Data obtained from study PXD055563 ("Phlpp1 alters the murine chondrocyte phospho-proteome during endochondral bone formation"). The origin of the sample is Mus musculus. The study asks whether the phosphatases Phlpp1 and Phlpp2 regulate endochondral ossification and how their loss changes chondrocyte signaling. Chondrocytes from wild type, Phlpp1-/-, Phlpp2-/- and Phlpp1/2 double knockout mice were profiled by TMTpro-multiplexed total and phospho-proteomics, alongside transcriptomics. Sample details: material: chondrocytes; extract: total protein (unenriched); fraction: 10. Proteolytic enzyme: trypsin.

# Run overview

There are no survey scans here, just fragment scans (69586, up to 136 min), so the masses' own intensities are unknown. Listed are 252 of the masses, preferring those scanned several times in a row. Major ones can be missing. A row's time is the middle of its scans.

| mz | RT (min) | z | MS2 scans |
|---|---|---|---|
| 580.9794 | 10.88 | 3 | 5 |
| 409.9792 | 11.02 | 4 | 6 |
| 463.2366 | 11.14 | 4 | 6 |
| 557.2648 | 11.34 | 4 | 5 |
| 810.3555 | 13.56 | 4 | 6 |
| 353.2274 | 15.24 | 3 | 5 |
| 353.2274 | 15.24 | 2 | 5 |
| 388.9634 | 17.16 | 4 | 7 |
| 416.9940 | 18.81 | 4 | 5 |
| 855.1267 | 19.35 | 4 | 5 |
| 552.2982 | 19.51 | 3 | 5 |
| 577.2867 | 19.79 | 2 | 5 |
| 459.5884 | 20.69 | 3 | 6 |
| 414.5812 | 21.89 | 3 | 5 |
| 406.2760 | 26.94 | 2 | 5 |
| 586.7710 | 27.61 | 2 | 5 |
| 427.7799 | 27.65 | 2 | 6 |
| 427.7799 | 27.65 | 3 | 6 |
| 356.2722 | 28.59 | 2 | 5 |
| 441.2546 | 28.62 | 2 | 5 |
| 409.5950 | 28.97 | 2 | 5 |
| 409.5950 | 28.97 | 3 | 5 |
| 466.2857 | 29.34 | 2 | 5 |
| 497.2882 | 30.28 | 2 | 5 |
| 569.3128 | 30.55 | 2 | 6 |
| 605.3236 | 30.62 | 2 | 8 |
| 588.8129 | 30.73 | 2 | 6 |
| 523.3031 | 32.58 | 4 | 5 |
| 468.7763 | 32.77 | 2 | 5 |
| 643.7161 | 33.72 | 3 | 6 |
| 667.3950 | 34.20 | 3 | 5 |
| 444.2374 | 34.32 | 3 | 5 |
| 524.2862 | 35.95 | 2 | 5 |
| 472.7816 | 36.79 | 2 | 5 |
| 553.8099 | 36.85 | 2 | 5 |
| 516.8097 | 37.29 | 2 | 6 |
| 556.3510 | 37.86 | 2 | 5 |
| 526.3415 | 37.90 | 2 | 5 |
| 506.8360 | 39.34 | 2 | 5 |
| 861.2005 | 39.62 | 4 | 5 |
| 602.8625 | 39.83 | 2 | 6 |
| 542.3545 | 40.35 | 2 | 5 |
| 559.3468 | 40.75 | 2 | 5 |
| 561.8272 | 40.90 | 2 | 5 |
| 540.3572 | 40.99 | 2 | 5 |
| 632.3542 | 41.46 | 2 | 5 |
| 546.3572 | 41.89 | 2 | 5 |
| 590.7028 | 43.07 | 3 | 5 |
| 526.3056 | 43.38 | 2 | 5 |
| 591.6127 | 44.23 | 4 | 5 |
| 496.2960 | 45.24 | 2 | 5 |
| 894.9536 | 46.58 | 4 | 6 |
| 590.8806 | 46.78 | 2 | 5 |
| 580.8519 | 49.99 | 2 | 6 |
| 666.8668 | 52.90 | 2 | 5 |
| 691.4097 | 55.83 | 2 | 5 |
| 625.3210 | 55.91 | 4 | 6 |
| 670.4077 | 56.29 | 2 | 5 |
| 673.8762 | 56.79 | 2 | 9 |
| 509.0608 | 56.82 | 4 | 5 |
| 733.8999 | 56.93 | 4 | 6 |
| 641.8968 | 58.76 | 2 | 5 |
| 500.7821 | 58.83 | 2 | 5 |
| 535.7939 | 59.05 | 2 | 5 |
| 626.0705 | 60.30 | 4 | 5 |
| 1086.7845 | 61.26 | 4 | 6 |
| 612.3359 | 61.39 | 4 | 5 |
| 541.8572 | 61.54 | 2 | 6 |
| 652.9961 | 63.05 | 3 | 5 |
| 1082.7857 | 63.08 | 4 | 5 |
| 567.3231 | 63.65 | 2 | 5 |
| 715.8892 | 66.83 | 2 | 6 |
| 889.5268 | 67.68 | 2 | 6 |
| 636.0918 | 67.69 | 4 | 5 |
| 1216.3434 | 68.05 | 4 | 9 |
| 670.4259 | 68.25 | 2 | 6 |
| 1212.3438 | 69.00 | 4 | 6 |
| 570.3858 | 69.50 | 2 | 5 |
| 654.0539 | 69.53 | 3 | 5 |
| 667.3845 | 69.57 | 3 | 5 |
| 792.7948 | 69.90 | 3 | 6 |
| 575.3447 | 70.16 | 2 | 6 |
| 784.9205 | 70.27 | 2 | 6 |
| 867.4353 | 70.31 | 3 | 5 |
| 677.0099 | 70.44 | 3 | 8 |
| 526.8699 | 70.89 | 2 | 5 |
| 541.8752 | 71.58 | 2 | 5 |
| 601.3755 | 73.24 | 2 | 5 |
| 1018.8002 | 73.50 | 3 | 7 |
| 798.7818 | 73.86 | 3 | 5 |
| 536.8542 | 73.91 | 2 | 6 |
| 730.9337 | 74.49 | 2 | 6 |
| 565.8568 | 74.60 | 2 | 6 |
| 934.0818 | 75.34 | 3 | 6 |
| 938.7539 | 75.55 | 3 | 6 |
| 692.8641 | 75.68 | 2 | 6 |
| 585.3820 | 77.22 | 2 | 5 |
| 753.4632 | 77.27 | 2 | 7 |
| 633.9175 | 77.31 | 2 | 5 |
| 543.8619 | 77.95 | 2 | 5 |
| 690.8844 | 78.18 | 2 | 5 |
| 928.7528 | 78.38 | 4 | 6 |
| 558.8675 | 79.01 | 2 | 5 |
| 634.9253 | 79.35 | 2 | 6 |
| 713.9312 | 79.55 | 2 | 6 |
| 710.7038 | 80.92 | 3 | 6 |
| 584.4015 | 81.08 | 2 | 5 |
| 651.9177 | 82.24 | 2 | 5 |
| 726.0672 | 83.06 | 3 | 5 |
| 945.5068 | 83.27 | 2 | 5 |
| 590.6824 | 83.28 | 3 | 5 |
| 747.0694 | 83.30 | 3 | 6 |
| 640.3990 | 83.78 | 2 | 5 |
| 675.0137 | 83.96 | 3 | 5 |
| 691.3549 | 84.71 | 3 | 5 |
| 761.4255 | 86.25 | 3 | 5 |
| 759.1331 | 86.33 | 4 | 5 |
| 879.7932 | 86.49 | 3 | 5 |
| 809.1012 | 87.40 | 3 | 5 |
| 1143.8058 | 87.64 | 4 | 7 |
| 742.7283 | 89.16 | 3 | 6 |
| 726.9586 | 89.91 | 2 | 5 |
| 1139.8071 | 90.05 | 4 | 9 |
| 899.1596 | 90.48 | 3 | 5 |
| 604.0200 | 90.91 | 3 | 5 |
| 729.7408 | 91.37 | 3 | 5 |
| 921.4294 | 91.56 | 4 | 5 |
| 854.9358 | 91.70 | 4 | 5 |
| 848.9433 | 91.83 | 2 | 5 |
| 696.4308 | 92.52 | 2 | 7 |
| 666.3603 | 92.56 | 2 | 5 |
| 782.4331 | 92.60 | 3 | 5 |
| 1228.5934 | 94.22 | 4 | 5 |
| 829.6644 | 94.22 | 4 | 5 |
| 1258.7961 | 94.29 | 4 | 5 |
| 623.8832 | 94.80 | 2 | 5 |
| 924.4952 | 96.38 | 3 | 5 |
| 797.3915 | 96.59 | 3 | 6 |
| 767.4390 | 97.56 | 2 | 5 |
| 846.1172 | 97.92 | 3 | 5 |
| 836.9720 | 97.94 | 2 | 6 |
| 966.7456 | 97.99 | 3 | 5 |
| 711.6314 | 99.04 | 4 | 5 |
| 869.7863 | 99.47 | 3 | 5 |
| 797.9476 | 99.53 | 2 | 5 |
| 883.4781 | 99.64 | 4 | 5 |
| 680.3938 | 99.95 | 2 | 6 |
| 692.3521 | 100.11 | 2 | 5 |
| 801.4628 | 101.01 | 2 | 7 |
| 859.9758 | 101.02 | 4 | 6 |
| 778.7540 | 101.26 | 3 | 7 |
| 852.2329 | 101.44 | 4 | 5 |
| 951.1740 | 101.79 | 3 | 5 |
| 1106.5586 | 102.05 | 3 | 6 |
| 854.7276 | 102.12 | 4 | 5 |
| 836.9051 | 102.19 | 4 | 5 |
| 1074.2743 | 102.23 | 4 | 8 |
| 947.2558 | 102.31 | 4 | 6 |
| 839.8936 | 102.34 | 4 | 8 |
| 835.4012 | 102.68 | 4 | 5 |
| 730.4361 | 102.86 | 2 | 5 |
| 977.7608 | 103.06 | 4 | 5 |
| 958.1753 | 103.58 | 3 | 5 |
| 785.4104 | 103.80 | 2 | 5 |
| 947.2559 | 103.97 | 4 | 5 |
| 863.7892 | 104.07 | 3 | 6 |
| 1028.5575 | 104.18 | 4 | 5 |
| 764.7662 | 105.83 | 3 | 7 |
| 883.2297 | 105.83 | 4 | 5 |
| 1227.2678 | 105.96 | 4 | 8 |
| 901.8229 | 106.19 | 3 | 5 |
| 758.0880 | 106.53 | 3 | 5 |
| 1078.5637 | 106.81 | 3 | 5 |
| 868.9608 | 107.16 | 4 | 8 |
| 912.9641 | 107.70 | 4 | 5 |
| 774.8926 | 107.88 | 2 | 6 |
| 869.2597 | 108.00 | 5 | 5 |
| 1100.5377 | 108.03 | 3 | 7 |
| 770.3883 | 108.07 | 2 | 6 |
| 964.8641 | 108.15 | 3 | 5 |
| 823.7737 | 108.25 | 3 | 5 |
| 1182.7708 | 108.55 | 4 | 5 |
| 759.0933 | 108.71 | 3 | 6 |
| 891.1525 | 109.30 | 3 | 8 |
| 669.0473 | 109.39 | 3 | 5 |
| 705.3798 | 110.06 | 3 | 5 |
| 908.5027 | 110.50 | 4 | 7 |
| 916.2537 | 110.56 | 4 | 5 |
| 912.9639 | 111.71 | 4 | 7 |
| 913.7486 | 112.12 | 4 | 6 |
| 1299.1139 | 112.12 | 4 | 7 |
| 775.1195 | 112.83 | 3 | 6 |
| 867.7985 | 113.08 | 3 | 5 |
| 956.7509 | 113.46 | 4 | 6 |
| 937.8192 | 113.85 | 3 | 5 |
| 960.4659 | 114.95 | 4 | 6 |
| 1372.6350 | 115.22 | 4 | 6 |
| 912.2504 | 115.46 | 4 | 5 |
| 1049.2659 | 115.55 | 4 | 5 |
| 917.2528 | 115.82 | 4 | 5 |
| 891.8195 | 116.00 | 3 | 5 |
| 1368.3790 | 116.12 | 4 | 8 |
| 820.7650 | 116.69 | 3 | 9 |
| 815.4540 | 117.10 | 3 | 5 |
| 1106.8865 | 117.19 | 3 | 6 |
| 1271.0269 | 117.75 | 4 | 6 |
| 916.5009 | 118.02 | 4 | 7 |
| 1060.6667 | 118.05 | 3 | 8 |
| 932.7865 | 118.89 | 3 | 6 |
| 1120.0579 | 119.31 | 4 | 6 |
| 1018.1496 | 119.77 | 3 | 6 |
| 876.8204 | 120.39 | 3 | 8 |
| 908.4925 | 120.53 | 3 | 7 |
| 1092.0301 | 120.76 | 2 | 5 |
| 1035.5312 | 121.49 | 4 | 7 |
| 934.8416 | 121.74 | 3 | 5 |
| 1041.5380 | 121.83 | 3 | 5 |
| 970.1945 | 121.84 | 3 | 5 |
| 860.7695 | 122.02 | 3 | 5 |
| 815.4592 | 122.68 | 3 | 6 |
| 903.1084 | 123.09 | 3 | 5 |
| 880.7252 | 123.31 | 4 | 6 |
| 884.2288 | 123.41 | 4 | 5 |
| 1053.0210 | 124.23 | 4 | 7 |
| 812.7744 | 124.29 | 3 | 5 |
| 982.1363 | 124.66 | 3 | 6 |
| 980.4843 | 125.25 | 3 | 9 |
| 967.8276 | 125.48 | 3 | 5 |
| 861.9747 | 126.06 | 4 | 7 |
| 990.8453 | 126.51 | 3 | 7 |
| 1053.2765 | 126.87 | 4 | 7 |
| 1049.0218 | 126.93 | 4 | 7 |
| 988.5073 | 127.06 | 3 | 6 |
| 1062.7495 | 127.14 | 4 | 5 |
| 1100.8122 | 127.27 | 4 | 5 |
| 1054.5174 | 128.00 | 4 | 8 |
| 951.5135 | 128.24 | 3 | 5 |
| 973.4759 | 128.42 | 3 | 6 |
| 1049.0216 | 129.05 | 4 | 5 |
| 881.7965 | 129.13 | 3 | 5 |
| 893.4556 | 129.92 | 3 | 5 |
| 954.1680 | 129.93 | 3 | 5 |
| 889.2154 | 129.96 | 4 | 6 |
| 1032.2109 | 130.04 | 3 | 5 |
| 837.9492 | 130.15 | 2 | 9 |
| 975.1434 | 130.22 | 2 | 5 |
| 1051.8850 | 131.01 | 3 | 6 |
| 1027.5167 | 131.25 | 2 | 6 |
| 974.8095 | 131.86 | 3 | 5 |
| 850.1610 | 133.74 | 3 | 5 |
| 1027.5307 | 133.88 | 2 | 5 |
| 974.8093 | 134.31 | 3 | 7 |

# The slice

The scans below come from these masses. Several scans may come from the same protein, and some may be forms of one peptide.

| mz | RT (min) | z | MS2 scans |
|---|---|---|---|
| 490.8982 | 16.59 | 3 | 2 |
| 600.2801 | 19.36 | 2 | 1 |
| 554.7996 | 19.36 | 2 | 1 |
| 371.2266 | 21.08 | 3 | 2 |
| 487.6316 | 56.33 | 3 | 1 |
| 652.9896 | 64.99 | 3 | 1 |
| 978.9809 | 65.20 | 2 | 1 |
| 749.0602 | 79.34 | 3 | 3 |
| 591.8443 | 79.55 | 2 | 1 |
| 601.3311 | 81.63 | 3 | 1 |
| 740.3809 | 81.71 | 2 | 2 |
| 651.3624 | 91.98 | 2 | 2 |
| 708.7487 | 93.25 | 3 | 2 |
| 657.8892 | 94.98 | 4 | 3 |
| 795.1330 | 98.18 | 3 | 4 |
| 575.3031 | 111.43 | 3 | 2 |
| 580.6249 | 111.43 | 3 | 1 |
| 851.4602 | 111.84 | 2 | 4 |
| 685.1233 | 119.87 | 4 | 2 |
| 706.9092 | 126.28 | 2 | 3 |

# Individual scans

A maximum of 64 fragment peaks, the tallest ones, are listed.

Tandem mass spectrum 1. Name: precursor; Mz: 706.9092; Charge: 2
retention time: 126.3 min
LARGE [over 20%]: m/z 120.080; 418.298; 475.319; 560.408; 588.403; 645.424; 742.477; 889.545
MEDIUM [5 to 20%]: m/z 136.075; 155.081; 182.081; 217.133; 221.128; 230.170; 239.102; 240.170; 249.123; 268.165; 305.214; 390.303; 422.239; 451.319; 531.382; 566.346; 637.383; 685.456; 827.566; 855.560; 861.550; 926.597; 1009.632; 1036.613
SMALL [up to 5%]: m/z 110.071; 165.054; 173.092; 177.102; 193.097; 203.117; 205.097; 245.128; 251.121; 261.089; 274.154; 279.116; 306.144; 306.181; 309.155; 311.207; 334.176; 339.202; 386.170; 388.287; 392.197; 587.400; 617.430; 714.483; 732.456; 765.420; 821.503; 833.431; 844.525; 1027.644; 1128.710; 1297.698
ID: (+304.21)-LGLPGLATFGY
Assignment confidence: 99%
Annotated peaks: 182.08 [y1+], 239.10 [y2+], 386.17 [y3+], 418.30 [b1+], 475.32 [b2+], 588.40 [b3+], 685.46 [b4+], 742.48 [b5+], 855.56 [b6+], 926.60 [b7+], 1027.64 [b8+], 1009.63 [b8-H2O+], 390.30 [a1+], 560.41 [a3+], 714.48 [a5+], 827.57 [a6+], 155.08 [PG internal], 173.09 [AT internal], 177.10 [FG-CO internal], 205.10 [FG internal], 221.13 [TF-CO internal], 249.12 [TF internal], 268.17 [GLP internal], 306.14 [TFG internal], 339.20 [PGLA internal], 120.08 [F immonium], 136.08 [Y immonium], 305.21 [cleaved tag]

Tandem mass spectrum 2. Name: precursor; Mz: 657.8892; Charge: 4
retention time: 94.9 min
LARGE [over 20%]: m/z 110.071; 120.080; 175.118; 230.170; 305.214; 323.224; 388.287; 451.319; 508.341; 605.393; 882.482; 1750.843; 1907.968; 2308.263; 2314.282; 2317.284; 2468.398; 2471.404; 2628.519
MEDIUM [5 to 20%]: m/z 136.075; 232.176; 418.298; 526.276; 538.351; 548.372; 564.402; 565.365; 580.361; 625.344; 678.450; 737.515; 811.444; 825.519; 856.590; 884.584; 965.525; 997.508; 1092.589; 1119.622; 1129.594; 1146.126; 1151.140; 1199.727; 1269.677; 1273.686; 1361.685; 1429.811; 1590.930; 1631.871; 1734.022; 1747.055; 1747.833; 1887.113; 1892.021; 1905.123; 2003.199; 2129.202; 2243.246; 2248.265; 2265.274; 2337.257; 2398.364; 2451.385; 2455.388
ID: (+304.21)-K(+304.21)FISDK(+304.21)DASVVGFFR
Assignment confidence: 99%
Annotated peaks: 175.12 [y1+], 526.28 [y4+], 625.34 [y5+], 811.44 [y7+], 882.48 [y8+], 997.51 [y9+], 1429.81 [y10+], 1631.87 [y12+], 1892.02 [y14+], 737.52 [b1+], 884.58 [b2+], 1199.73 [b5+], 1747.06 [b7+], 1905.12 [b9+], 1887.11 [b9-H2O+], 856.59 [a2+], 2628.52 [precursor+], 120.08 [F immonium], 305.21 [cleaved tag]

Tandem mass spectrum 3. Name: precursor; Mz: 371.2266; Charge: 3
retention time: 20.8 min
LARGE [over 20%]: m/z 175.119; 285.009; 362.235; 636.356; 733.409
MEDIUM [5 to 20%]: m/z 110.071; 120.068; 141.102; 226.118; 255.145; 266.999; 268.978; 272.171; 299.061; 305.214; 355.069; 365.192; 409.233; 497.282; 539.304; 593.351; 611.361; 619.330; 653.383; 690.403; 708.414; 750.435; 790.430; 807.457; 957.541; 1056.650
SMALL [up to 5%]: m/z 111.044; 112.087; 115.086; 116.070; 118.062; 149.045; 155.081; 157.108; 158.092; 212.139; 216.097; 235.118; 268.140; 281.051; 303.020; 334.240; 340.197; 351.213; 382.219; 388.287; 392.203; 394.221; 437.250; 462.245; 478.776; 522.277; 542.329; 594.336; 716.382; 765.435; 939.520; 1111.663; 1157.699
ID: (+304.21)-GPPQRPR
Assignment confidence: 75%
Could also be: other, 25%
Annotated peaks: 175.12 [y1+], 272.17 [y2+], 653.38 [y5+], 750.44 [y6+], 362.24 [b1+], 157.11 [y1-H2O+], 158.09 [y1-NH3+], 255.15 [y2-NH3+], 539.30 [y4-NH3+], 636.36 [y5-NH3+], 733.41 [y6-NH3+], 334.24 [a1+], 1111.66 [precursor+], 382.22 [PQR internal], 112.09 [R-NH3 immonium], 305.21 [cleaved tag]

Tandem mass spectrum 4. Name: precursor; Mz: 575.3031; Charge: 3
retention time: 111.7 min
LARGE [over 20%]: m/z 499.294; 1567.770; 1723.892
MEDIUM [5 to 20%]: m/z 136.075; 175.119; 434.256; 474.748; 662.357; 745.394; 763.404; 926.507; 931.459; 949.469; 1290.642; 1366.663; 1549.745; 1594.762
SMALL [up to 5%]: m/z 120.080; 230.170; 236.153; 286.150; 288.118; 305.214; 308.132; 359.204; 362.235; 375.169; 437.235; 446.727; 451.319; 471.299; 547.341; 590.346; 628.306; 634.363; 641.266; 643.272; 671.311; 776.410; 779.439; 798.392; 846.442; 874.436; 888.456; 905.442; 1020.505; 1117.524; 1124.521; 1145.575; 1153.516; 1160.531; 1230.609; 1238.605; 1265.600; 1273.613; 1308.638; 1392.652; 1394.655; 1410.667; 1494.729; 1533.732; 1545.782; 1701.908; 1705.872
ID: (+304.21)-ELNDFISYLQR + a sodium ion in place of a proton (+21.982 Da) (site open)
Assignment confidence: 90%
Annotated peaks: 175.12 [y1+], 779.44 [y6+], 926.51 [y7+], 1290.64 [y10+], 434.26 [b1+], 547.34 [b2+], 798.39 [b4+], 1145.58 [b7+], 1308.64 [b8+], 286.15 [y2-NH3+], 1160.53 [y9-NH3+], 1273.61 [y10-NH3+], 1723.89 [precursor+], 120.08 [F immonium], 136.08 [Y immonium], 305.21 [cleaved tag]

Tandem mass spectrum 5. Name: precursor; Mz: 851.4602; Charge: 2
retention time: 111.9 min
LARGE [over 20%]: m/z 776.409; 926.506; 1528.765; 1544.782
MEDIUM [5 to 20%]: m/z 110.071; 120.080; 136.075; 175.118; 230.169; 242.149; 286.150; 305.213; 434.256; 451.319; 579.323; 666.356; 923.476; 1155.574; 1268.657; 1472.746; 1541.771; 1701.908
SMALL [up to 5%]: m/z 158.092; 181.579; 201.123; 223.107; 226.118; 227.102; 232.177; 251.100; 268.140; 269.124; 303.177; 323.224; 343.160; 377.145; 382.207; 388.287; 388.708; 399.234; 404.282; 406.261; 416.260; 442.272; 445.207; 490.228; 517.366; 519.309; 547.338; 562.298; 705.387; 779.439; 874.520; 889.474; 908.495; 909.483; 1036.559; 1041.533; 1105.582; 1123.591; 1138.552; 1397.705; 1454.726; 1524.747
Against scan 4, this peptide measures about 21.98 Da lighter. Recurring here: that scan's b1+, b2+, y1+, y6+ and y7+. Moved by the same mass: scan 4's b4+ to 776.41, b7+ to 1123.59, y10+ to 1268.66.
ID: (+304.21)-ELNDFISYLQR
Assignment confidence: 99%
Annotated peaks: 175.12 [y1+], 303.18 [y2+], 416.26 [y3+], 579.32 [y4+], 666.36 [y5+], 779.44 [y6+], 926.51 [y7+], 1041.53 [y8+], 1155.57 [y9+], 1268.66 [y10+], 434.26 [b1+], 547.34 [b2+], 776.41 [b4+], 923.48 [b5+], 1036.56 [b6+], 1123.59 [b7+], 158.09 [y1-NH3+], 286.15 [y2-NH3+], 399.23 [y3-NH3+], 562.30 [y4-NH3+], 908.50 [y7-H2O+], 909.48 [y7-NH3+], 1138.55 [y9-NH3+], 1105.58 [b7-H2O+], 406.26 [a1+], 1701.91 [precursor+], 201.12 [IS internal], 223.11 [SY-CO internal], 242.15 [LQ internal], 251.10 [SY internal], 343.16 [LND internal], 377.15 [NDF internal], 490.23 [LNDF internal], 120.08 [F immonium], 136.08 [Y immonium], 305.21 [cleaved tag]

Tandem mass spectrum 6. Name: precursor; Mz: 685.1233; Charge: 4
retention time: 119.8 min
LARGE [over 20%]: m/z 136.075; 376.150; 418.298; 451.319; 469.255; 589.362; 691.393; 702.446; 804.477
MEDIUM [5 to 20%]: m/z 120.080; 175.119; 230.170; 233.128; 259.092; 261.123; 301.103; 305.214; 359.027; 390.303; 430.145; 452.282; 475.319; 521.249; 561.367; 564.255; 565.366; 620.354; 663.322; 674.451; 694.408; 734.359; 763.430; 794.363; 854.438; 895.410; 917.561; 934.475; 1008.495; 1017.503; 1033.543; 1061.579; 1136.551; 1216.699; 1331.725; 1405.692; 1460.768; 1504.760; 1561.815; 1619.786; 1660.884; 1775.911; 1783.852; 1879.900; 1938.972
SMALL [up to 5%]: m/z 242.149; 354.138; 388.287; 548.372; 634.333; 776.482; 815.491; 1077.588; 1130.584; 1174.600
ID: (+304.21)-LGNLPYDVTEDSIK(+304.21)DFFR
Assignment confidence: 99%
Annotated peaks: 175.12 [y1+], 469.26 [y3+], 1216.70 [y7+], 1331.73 [y8+], 1460.77 [y9+], 1561.82 [y10+], 1660.88 [y11+], 1775.91 [y12+], 1938.97 [y13+], 418.30 [b1+], 475.32 [b2+], 589.36 [b3+], 702.45 [b4+], 1077.59 [b7+], 390.30 [a1+], 561.37 [a3+], 674.45 [a4+], 233.13 [PY-CO internal], 261.12 [PY internal], 376.15 [PYD internal], 120.08 [F immonium], 136.08 [Y immonium], 305.21 [cleaved tag]

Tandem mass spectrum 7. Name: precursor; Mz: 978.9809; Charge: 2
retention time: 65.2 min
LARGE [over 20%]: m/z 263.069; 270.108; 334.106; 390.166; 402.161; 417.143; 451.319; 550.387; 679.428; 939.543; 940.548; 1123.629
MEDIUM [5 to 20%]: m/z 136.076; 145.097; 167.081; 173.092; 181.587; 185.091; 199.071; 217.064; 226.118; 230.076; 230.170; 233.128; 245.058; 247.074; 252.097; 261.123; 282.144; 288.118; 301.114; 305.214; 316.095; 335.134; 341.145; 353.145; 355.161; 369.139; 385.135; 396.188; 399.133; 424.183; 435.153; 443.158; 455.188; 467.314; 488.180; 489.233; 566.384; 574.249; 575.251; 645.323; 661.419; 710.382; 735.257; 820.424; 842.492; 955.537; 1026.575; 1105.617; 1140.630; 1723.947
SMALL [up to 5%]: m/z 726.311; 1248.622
ID: M(+15.99)DATANDVPSPYEVK(+304.21)
Assignment confidence: 99%
Annotated peaks: 451.32 [y1+], 550.39 [y2+], 679.43 [y3+], 842.49 [y4+], 939.54 [y5+], 1026.58 [y6+], 1123.63 [y7+], 263.07 [b2+], 334.11 [b3+], 435.15 [b4+], 735.26 [b7+], 661.42 [y3-H2O+], 1105.62 [y7-H2O+], 199.07 [b2-CH4SO+], 245.06 [b2-H2O+], 270.11 [b3-CH4SO+], 316.10 [b3-H2O+], 417.14 [b4-H2O+], 488.18 [b5-H2O+], 145.10 [AT-CO internal], 167.08 [PS-H2O internal], 173.09 [AT internal], 185.09 [PS internal], 230.08 [ND internal], 233.13 [PY-CO internal], 261.12 [PY internal], 282.14 [PSP internal], 288.12 [DAT internal], 301.11 [AND internal], 390.17 [PYE internal], 402.16 [TAND internal], 489.23 [PYEV internal], 574.25 [PSPYE internal], 136.08 [Y immonium], 305.21 [cleaved tag], 940.55 [y5+ isotope]

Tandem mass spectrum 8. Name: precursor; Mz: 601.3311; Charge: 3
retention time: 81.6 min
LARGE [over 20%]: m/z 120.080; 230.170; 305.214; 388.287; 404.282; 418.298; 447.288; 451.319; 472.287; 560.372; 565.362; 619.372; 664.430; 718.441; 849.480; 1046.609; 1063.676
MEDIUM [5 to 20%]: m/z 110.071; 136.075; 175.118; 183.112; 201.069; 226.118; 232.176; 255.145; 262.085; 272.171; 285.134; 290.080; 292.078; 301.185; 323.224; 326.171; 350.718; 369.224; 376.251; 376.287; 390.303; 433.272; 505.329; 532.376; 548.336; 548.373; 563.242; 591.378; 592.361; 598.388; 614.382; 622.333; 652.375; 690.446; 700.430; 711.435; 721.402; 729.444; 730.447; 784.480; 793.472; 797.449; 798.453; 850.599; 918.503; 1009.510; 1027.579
ID: (+304.21)-INSVMC(+57.02)EVNK(+304.21)
Assignment confidence: 99%
Annotated peaks: 451.32 [y1+], 565.36 [y2+], 664.43 [y3+], 793.47 [y4+], 418.30 [b1+], 619.37 [b3+], 718.44 [b4+], 849.48 [b5+], 1009.51 [b6+], 548.34 [y2-NH3+], 700.43 [b4-H2O+], 390.30 [a1+], 591.38 [a3+], 690.45 [a4+], 305.21 [cleaved tag]

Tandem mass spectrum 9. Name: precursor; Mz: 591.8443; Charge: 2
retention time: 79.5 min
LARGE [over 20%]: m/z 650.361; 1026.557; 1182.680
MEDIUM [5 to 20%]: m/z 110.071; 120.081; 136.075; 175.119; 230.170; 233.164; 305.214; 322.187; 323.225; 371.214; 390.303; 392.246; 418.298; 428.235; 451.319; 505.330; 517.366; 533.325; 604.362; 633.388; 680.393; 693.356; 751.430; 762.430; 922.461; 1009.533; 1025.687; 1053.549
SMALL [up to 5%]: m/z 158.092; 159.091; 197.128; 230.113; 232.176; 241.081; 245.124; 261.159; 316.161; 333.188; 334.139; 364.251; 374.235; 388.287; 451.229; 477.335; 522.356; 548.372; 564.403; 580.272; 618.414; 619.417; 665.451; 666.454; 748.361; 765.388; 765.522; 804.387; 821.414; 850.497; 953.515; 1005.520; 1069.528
ID: (+304.21)-LN(+0.98)FAVASR
Assignment confidence: 99%
Annotated peaks: 175.12 [y1+], 333.19 [y3+], 650.36 [y6+], 765.39 [y7+], 418.30 [b1+], 533.33 [b2+], 680.39 [b3+], 751.43 [b4+], 850.50 [b5+], 158.09 [y1-NH3+], 245.12 [y2-NH3+], 316.16 [y3-NH3+], 748.36 [y7-NH3+], 390.30 [a1+], 505.33 [a2+], 1182.68 [precursor+], 334.14 [N(+0.98)FA internal], 120.08 [F immonium], 305.21 [cleaved tag]

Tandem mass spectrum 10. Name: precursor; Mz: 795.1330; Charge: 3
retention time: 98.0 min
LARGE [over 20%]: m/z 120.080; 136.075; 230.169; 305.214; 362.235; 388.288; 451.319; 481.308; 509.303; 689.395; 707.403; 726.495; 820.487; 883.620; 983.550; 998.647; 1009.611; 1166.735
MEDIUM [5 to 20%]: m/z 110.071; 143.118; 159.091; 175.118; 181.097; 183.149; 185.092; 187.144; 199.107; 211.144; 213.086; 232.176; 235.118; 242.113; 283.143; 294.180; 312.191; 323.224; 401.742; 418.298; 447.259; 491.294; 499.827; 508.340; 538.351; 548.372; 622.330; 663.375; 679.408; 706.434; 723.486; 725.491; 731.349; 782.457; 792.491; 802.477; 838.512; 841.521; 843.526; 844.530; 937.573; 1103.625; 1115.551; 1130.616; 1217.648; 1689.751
ID: (+304.21)-GFPTIYFSPAN(+0.98)K(+304.21)K(+304.21)
Assignment confidence: 99%
Annotated peaks: 451.32 [y1+], 883.62 [y2+], 998.65 [y3+], 499.83 [y3++], 1166.74 [y5+], 782.46 [y8++], 362.24 [b1+], 509.30 [b2+], 707.40 [b4+], 820.49 [b5+], 983.55 [b6+], 1130.62 [b7+], 1217.65 [b8+], 491.29 [b2-H2O+], 689.40 [b4-H2O+], 802.48 [b5-H2O+], 481.31 [a2+], 679.41 [a4+], 792.49 [a5+], 181.10 [PT-H2O internal], 185.09 [SP internal], 199.11 [PT internal], 294.18 [PTI-H2O internal], 312.19 [PTI internal], 120.08 [F immonium], 136.08 [Y immonium], 305.21 [cleaved tag]

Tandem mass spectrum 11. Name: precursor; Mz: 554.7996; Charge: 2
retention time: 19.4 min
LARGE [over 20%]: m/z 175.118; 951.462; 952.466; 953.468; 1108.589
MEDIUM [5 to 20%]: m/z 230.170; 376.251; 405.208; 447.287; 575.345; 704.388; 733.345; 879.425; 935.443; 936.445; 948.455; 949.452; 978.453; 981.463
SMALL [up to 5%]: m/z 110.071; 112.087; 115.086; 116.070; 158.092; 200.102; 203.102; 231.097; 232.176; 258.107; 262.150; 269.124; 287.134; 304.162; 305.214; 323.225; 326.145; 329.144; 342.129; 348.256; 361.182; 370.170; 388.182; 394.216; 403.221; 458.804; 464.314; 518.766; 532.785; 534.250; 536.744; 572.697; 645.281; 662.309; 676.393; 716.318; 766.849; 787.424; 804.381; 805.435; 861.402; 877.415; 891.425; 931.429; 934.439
ID: (+304.21)-AAQETER
Assignment confidence: 99%
Annotated peaks: 175.12 [y1+], 304.16 [y2+], 405.21 [y3+], 534.25 [y4+], 662.31 [y5+], 733.35 [y6+], 376.25 [b1+], 447.29 [b2+], 575.35 [b3+], 704.39 [b4+], 805.44 [b5+], 158.09 [y1-NH3+], 287.13 [y2-NH3+], 388.18 [y3-NH3+], 645.28 [y5-NH3+], 716.32 [y6-NH3+], 787.42 [b5-H2O+], 348.26 [a1+], 676.39 [a4+], 1108.59 [precursor+], 329.14 [AQE internal], 112.09 [R-NH3 immonium], 305.21 [cleaved tag]

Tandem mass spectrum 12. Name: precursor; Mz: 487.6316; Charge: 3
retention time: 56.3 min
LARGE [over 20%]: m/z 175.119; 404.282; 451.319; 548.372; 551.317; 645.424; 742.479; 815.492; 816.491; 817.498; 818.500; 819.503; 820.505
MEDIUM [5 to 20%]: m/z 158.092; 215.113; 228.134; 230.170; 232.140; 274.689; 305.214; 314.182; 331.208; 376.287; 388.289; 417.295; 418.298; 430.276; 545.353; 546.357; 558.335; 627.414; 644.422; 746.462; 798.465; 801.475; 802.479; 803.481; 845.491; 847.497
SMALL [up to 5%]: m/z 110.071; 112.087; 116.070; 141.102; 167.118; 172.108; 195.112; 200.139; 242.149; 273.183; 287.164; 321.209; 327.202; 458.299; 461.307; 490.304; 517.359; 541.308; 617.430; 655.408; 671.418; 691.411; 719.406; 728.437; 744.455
ID: (+304.21)-VM(+15.99)PAPPPK(+304.21)
Assignment confidence: 99%
Annotated peaks: 451.32 [y1+], 548.37 [y2+], 274.69 [y2++], 645.42 [y3+], 742.48 [y4+], 404.28 [b1+], 551.32 [b2+], 719.41 [b4+], 627.41 [y3-H2O+], 655.41 [b4-CH4SO+], 376.29 [a1+], 691.41 [a4+], 305.21 [cleaved tag]

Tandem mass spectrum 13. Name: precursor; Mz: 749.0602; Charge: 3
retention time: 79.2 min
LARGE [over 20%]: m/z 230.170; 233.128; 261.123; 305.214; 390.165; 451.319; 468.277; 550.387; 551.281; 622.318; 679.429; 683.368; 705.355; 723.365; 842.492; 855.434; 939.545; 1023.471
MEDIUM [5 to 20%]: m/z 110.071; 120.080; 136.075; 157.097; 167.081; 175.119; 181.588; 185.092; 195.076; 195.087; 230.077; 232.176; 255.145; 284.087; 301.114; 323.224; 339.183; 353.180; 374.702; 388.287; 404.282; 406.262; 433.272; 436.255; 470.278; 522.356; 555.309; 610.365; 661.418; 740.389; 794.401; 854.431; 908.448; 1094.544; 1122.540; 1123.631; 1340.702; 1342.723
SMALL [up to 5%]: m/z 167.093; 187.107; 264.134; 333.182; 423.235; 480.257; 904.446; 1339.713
Relative to scan 7, the neutral mass is about 288.21 Da heavier. Recurring here: that scan's y1+, y2+, y3+, y4+, y5+ and y7+. Moved by the same mass: scan 7's b2+ to 551.28, b3+ to 622.32, b4+ to 723.37, b7+ to 1023.47.
ID: (+304.21)-MDATANDVPSPYEVK(+304.21)
Assignment confidence: 99%
Annotated peaks: 451.32 [y1+], 550.39 [y2+], 679.43 [y3+], 842.49 [y4+], 939.55 [y5+], 470.28 [y5++], 1123.63 [y7+], 436.26 [b1+], 551.28 [b2+], 622.32 [b3+], 723.37 [b4+], 794.40 [b5+], 908.45 [b6+], 1023.47 [b7+], 1122.54 [b8+], 661.42 [y3-H2O+], 705.36 [b4-H2O+], 1094.54 [a8+], 157.10 [PS-CO internal], 167.08 [PS-H2O internal], 185.09 [PS internal], 230.08 [ND internal], 233.13 [PY-CO internal], 261.12 [PY internal], 301.11 [AND internal], 390.17 [PYE internal], 136.08 [Y immonium], 305.21 [cleaved tag]

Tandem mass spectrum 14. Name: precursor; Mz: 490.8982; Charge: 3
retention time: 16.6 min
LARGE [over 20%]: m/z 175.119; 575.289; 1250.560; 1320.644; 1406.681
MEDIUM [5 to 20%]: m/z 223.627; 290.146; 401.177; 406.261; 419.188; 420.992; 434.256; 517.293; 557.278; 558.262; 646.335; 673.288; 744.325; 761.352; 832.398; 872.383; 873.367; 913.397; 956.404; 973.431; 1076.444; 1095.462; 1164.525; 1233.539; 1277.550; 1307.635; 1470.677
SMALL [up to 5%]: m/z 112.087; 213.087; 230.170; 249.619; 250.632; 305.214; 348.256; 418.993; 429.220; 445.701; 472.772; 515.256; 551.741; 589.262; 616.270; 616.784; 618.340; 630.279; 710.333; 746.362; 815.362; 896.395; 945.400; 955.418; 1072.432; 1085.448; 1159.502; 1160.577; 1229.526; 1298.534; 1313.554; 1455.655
ID: (+304.21)-EM(+15.99)EADERDR
Assignment confidence: 99%
Annotated peaks: 175.12 [y1+], 290.15 [y2+], 223.63 [y3++], 575.29 [y4+], 761.35 [y6+], 445.70 [y7++], 434.26 [b1+], 710.33 [b3+], 896.40 [b5+], 429.22 [y3-NH3+], 557.28 [y4-H2O+], 558.26 [y4-NH3+], 673.29 [y5-NH3+], 744.33 [y6-NH3+], 872.38 [y7-H2O+], 873.37 [y7-NH3+], 973.43 [y8-CH4SO+], 517.29 [b2-CH4SO+], 646.34 [b3-CH4SO+], 832.40 [b5-CH4SO+], 406.26 [a1+], 1470.68 [precursor+], 401.18 [DER internal], 112.09 [R-NH3 immonium], 305.21 [cleaved tag]

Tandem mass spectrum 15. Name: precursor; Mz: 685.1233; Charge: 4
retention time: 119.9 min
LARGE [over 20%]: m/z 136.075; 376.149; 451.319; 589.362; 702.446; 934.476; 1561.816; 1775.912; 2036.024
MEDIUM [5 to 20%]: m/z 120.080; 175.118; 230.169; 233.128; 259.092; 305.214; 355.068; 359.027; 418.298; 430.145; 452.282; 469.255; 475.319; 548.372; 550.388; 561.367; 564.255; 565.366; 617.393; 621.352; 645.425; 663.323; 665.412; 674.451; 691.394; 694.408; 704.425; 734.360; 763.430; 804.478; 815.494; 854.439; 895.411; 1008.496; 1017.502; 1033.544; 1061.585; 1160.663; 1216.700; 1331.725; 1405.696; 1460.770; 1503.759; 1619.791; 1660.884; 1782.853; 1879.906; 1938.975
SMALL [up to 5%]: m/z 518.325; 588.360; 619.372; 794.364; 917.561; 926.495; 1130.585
The same precursor as scan 6 and at about the same time. Shared peaks include that scan's y3+, y7+, y8+, y9+, y10+, y11+, y12+ and y13+.
ID: (+304.21)-LGNLPYDVTEDSIK(+304.21)DFFR
Assignment confidence: 99%
Annotated peaks: 175.12 [y1+], 469.26 [y3+], 1216.70 [y7+], 1331.73 [y8+], 1460.77 [y9+], 1561.82 [y10+], 1660.88 [y11+], 1775.91 [y12+], 1938.98 [y13+], 2036.02 [y14+], 418.30 [b1+], 475.32 [b2+], 589.36 [b3+], 702.45 [b4+], 1503.76 [b11-H2O+], 561.37 [a3+], 674.45 [a4+], 376.15 [PYD internal], 120.08 [F immonium], 136.08 [Y immonium], 305.21 [cleaved tag]

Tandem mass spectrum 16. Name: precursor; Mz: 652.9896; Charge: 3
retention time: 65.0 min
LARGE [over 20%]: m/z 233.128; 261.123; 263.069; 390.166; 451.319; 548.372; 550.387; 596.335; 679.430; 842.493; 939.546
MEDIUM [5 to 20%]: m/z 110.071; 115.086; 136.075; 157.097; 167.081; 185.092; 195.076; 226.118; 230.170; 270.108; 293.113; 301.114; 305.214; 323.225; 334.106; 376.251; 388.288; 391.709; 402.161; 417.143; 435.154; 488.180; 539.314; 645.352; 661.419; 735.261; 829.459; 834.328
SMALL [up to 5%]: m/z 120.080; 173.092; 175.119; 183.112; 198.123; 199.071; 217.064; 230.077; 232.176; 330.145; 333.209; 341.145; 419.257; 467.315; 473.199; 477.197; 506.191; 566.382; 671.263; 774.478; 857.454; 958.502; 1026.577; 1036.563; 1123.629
Same neutral mass as scan 7, in a different charge state and at about the same time. Shared peaks include scan 7's b7+, y1+, y2+, y3+, y4+, y5+, y6+ and y7+.
ID: M(+15.99)DATANDVPSPYEVK(+304.21)
Assignment confidence: 99%
Annotated peaks: 451.32 [y1+], 550.39 [y2+], 679.43 [y3+], 842.49 [y4+], 939.55 [y5+], 1026.58 [y6+], 1123.63 [y7+], 263.07 [b2+], 334.11 [b3+], 435.15 [b4+], 506.19 [b5+], 735.26 [b7+], 834.33 [b8+], 661.42 [y3-H2O+], 199.07 [b2-CH4SO+], 270.11 [b3-CH4SO+], 417.14 [b4-H2O+], 488.18 [b5-H2O+], 671.26 [b7-CH4SO+], 157.10 [PS-CO internal], 167.08 [PS-H2O internal], 173.09 [AT internal], 185.09 [PS internal], 230.08 [ND internal], 233.13 [PY-CO internal], 261.12 [PY internal], 293.11 [YE internal], 301.11 [AND internal], 390.17 [PYE internal], 402.16 [TAND internal], 477.20 [SPYE internal], 136.08 [Y immonium], 305.21 [cleaved tag]

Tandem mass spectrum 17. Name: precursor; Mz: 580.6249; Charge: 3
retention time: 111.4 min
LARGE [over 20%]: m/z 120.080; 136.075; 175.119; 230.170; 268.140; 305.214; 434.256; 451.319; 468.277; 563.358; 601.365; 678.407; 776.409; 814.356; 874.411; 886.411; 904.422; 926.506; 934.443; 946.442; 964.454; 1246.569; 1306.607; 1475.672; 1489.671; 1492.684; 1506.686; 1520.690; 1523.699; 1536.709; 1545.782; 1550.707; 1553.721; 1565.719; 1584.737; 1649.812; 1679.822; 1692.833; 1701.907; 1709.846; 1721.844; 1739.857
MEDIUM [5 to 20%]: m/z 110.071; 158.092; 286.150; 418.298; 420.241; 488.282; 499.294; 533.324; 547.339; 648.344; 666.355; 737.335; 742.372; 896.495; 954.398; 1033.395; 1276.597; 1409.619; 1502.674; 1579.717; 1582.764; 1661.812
Relative to scan 5, the neutral mass is about 37.95 Da heavier. Shared peaks include scan 5's b1+, b2+, y1+, y5+ and y7+. Shifted by that mass: that scan's b4+ to 814.36, y10+ to 1306.61.
ID: (+304.21)-ELNDFISYLQR with a calcium ion in place of two protons (+37.947 Da) (unlocalised)
Assignment confidence: 90%
Annotated peaks: 175.12 [y1+], 666.36 [y5+], 926.51 [y7+], 1306.61 [y10+], 434.26 [b1+], 547.34 [b2+], 814.36 [b4+], 158.09 [y1-NH3+], 286.15 [y2-NH3+], 648.34 [y5-H2O+], 1739.86 [precursor+], 120.08 [F immonium], 136.08 [Y immonium], 305.21 [cleaved tag]

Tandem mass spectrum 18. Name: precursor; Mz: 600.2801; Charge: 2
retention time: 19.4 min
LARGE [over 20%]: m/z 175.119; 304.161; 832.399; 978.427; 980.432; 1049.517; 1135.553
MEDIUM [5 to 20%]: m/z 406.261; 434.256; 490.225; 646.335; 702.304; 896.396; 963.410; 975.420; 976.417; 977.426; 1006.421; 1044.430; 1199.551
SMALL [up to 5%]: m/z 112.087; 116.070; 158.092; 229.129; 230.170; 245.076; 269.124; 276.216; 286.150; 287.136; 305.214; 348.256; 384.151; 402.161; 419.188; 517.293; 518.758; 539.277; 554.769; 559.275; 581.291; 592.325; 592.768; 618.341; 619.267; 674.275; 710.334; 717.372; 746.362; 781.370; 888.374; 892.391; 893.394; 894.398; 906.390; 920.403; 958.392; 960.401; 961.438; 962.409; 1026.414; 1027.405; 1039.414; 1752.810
Against scan 14, the neutral mass is about 271.13 Da lighter. Shared peaks include that scan's b1+, b3+, b5+ and y1+. Shifted by that mass: that scan's y4+ to 304.16 (y2+ here), y6+ to 490.23 (y4+ here).
ID: (+304.21)-EM(+15.99)EADER
Assignment confidence: 99%
Annotated peaks: 175.12 [y1+], 304.16 [y2+], 419.19 [y3+], 490.23 [y4+], 619.27 [y5+], 434.26 [b1+], 581.29 [b2+], 710.33 [b3+], 781.37 [b4+], 896.40 [b5+], 158.09 [y1-NH3+], 286.15 [y2-H2O+], 287.14 [y2-NH3+], 402.16 [y3-NH3+], 702.30 [y6-CH4SO+], 517.29 [b2-CH4SO+], 646.34 [b3-CH4SO+], 717.37 [b4-CH4SO+], 832.40 [b5-CH4SO+], 961.44 [b6-CH4SO+], 406.26 [a1+], 1199.55 [precursor+], 112.09 [R-NH3 immonium], 305.21 [cleaved tag]

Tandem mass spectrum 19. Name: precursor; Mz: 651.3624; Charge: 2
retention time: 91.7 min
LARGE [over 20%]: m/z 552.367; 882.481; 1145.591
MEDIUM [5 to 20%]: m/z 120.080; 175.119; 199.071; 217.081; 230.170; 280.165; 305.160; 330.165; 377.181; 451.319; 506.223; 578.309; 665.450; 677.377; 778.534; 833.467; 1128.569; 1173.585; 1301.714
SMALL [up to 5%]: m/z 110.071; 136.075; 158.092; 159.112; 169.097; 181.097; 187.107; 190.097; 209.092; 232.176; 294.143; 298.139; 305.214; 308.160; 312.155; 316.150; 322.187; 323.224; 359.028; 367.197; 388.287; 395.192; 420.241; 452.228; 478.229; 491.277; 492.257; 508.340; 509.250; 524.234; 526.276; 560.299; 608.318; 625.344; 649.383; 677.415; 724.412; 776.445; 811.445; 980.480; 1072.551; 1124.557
Against scan 2, the neutral mass is about 1326.82 Da lighter. The peaks in common include scan 2's y1+, y4+, y5+, y7+ and y8+. Moved by the same mass: scan 2's b7+ to 420.24 (b1+ here), b9+ to 578.31 (b3+ here).
ID: (+304.21)-DASVVGFFR
Assignment confidence: 99%
Annotated peaks: 175.12 [y1+], 322.19 [y2+], 526.28 [y4+], 625.34 [y5+], 724.41 [y6+], 811.45 [y7+], 882.48 [y8+], 420.24 [b1+], 491.28 [b2+], 578.31 [b3+], 677.38 [b4+], 776.45 [b5+], 833.47 [b6+], 158.09 [y1-NH3+], 305.16 [y2-NH3+], 452.23 [y3-NH3+], 509.25 [y4-NH3+], 608.32 [y5-NH3+], 560.30 [b3-H2O+], 649.38 [a4+], 1301.71 [precursor+], 120.08 [F immonium], 305.21 [cleaved tag]

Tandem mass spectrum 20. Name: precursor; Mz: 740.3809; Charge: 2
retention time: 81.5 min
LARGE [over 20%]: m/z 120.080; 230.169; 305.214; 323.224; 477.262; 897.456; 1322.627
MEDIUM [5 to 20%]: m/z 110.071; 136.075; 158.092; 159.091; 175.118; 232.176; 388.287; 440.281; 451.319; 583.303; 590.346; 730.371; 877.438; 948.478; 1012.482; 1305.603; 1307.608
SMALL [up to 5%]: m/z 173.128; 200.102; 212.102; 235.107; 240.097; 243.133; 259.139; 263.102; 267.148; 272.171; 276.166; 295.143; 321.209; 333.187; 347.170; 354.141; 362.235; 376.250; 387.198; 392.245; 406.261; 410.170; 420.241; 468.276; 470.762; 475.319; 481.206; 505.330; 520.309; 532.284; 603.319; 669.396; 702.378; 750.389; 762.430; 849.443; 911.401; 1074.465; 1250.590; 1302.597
ID: (+304.21)-YDFFAQQTR
Assignment confidence: 99%
Annotated peaks: 175.12 [y1+], 276.17 [y2+], 532.28 [y4+], 603.32 [y5+], 750.39 [y6+], 897.46 [y7+], 1012.48 [y8+], 468.28 [b1+], 583.30 [b2+], 730.37 [b3+], 877.44 [b4+], 948.48 [b5+], 158.09 [y1-NH3+], 259.14 [y2-NH3+], 387.20 [y3-NH3+], 440.28 [a1+], 702.38 [a3+], 849.44 [a4+], 347.17 [FAQ internal], 410.17 [DFF internal], 481.21 [DFFA internal], 120.08 [F immonium], 136.08 [Y immonium], 305.21 [cleaved tag]

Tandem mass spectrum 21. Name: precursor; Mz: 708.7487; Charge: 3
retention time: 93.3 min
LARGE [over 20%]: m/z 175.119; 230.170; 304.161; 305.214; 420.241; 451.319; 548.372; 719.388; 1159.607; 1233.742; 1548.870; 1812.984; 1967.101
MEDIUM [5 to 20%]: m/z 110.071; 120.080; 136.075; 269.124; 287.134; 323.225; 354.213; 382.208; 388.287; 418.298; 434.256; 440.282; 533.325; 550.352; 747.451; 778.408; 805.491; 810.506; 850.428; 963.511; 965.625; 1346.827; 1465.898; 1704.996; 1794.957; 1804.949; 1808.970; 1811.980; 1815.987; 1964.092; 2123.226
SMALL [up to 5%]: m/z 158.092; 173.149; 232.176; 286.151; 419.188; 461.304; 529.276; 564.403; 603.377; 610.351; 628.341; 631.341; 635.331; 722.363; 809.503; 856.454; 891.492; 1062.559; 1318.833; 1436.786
ID: (+304.21)-DLK(+304.21)PGNIFLVDER
Assignment confidence: 99%
Annotated peaks: 175.12 [y1+], 304.16 [y2+], 419.19 [y3+], 631.34 [y5+], 778.41 [y6+], 891.49 [y7+], 1062.56 [y9+], 1159.61 [y10+], 1705.00 [y12+], 420.24 [b1+], 533.33 [b2+], 965.63 [b3+], 1233.74 [b6+], 1346.83 [b7+], 747.45 [b8++], 158.09 [y1-NH3+], 286.15 [y2-H2O+], 287.13 [y2-NH3+], 1318.83 [a7+], 269.12 [PGN internal], 382.21 [PGNI internal], 529.28 [PGNIF internal], 120.08 [F immonium], 305.21 [cleaved tag]

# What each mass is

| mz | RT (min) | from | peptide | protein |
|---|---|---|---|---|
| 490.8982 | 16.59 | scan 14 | (+304.21)-EM(+15.99)EADERDR | Rbm25 |
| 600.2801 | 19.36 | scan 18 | (+304.21)-EM(+15.99)EADER | Rbm25 |
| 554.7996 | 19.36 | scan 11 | (+304.21)-AAQETER | Bag5 |
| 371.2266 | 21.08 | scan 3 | (+304.21)-GPPQRPR (uncertain) | Eif4b (or a close relative), if the peptide is right |
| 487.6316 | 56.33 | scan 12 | (+304.21)-VM(+15.99)PAPPPK(+304.21) | Eif4b |
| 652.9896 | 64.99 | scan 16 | M(+15.99)DATANDVPSPYEVK(+304.21) | Pdia3 |
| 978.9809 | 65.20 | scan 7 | M(+15.99)DATANDVPSPYEVK(+304.21) | Pdia3 |
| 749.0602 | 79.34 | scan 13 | (+304.21)-MDATANDVPSPYEVK(+304.21) | Pdia3 |
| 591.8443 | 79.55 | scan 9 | (+304.21)-LN(+0.98)FAVASR | Pdia3 |
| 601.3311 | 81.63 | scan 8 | (+304.21)-INSVMC(+57.02)EVNK(+304.21) | Bag5 |
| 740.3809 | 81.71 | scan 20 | (+304.21)-YDFFAQQTR | Mier1 |
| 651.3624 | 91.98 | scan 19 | (+304.21)-DASVVGFFR | Pdia3 |
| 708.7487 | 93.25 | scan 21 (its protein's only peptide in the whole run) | (+304.21)-DLK(+304.21)PGNIFLVDER | Eif2ak2 (rests on one peptide) |
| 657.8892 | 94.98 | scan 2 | (+304.21)-K(+304.21)FISDK(+304.21)DASVVGFFR | Pdia3 |
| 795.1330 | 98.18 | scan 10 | (+304.21)-GFPTIYFSPAN(+0.98)K(+304.21)K(+304.21) | Pdia3 |
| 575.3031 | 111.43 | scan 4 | (+304.21)-ELNDFISYLQR with a sodium ion in place of a proton (+21.982 Da); the site is not settled | Pdia3 |
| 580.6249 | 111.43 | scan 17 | (+304.21)-ELNDFISYLQR, carrying a calcium ion in place of two protons (+37.947 Da) at an undetermined site | Pdia3 |
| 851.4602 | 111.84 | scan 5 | (+304.21)-ELNDFISYLQR | Pdia3 |
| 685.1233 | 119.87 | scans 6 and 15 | (+304.21)-LGNLPYDVTEDSIK(+304.21)DFFR | Eif4b |
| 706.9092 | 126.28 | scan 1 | (+304.21)-LGLPGLATFGY | Itga3 |

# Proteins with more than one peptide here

- Scans 2, 4, 5, 7, 9, 10, 13, 16, 17 and 19: 6 peptides of Protein disulfide-isomerase A3 (Pdia3, P27773). These scans cover residues 147-161, 297-304, 434-461 and 472-482 of its 505 residues.
- Scans 6, 12 and 15: 2 peptides of Eukaryotic translation initiation factor 4B (Eif4b, Q8BGD9). These scans cover residues 100-117 and 473-480 of its 611 residues. Scan 3 may belong here too.
- Scans 8 and 11: 2 peptides of BAG family molecular chaperone regulator 5 (Bag5, Q8CI32). These scans cover residues 71-77 and 186-195 of its 447 residues.
- Scans 14 and 18: 2 peptides of RNA-binding protein 25 (Rbm25, B2RY56). These scans cover residues 523-531 of its 838 residues.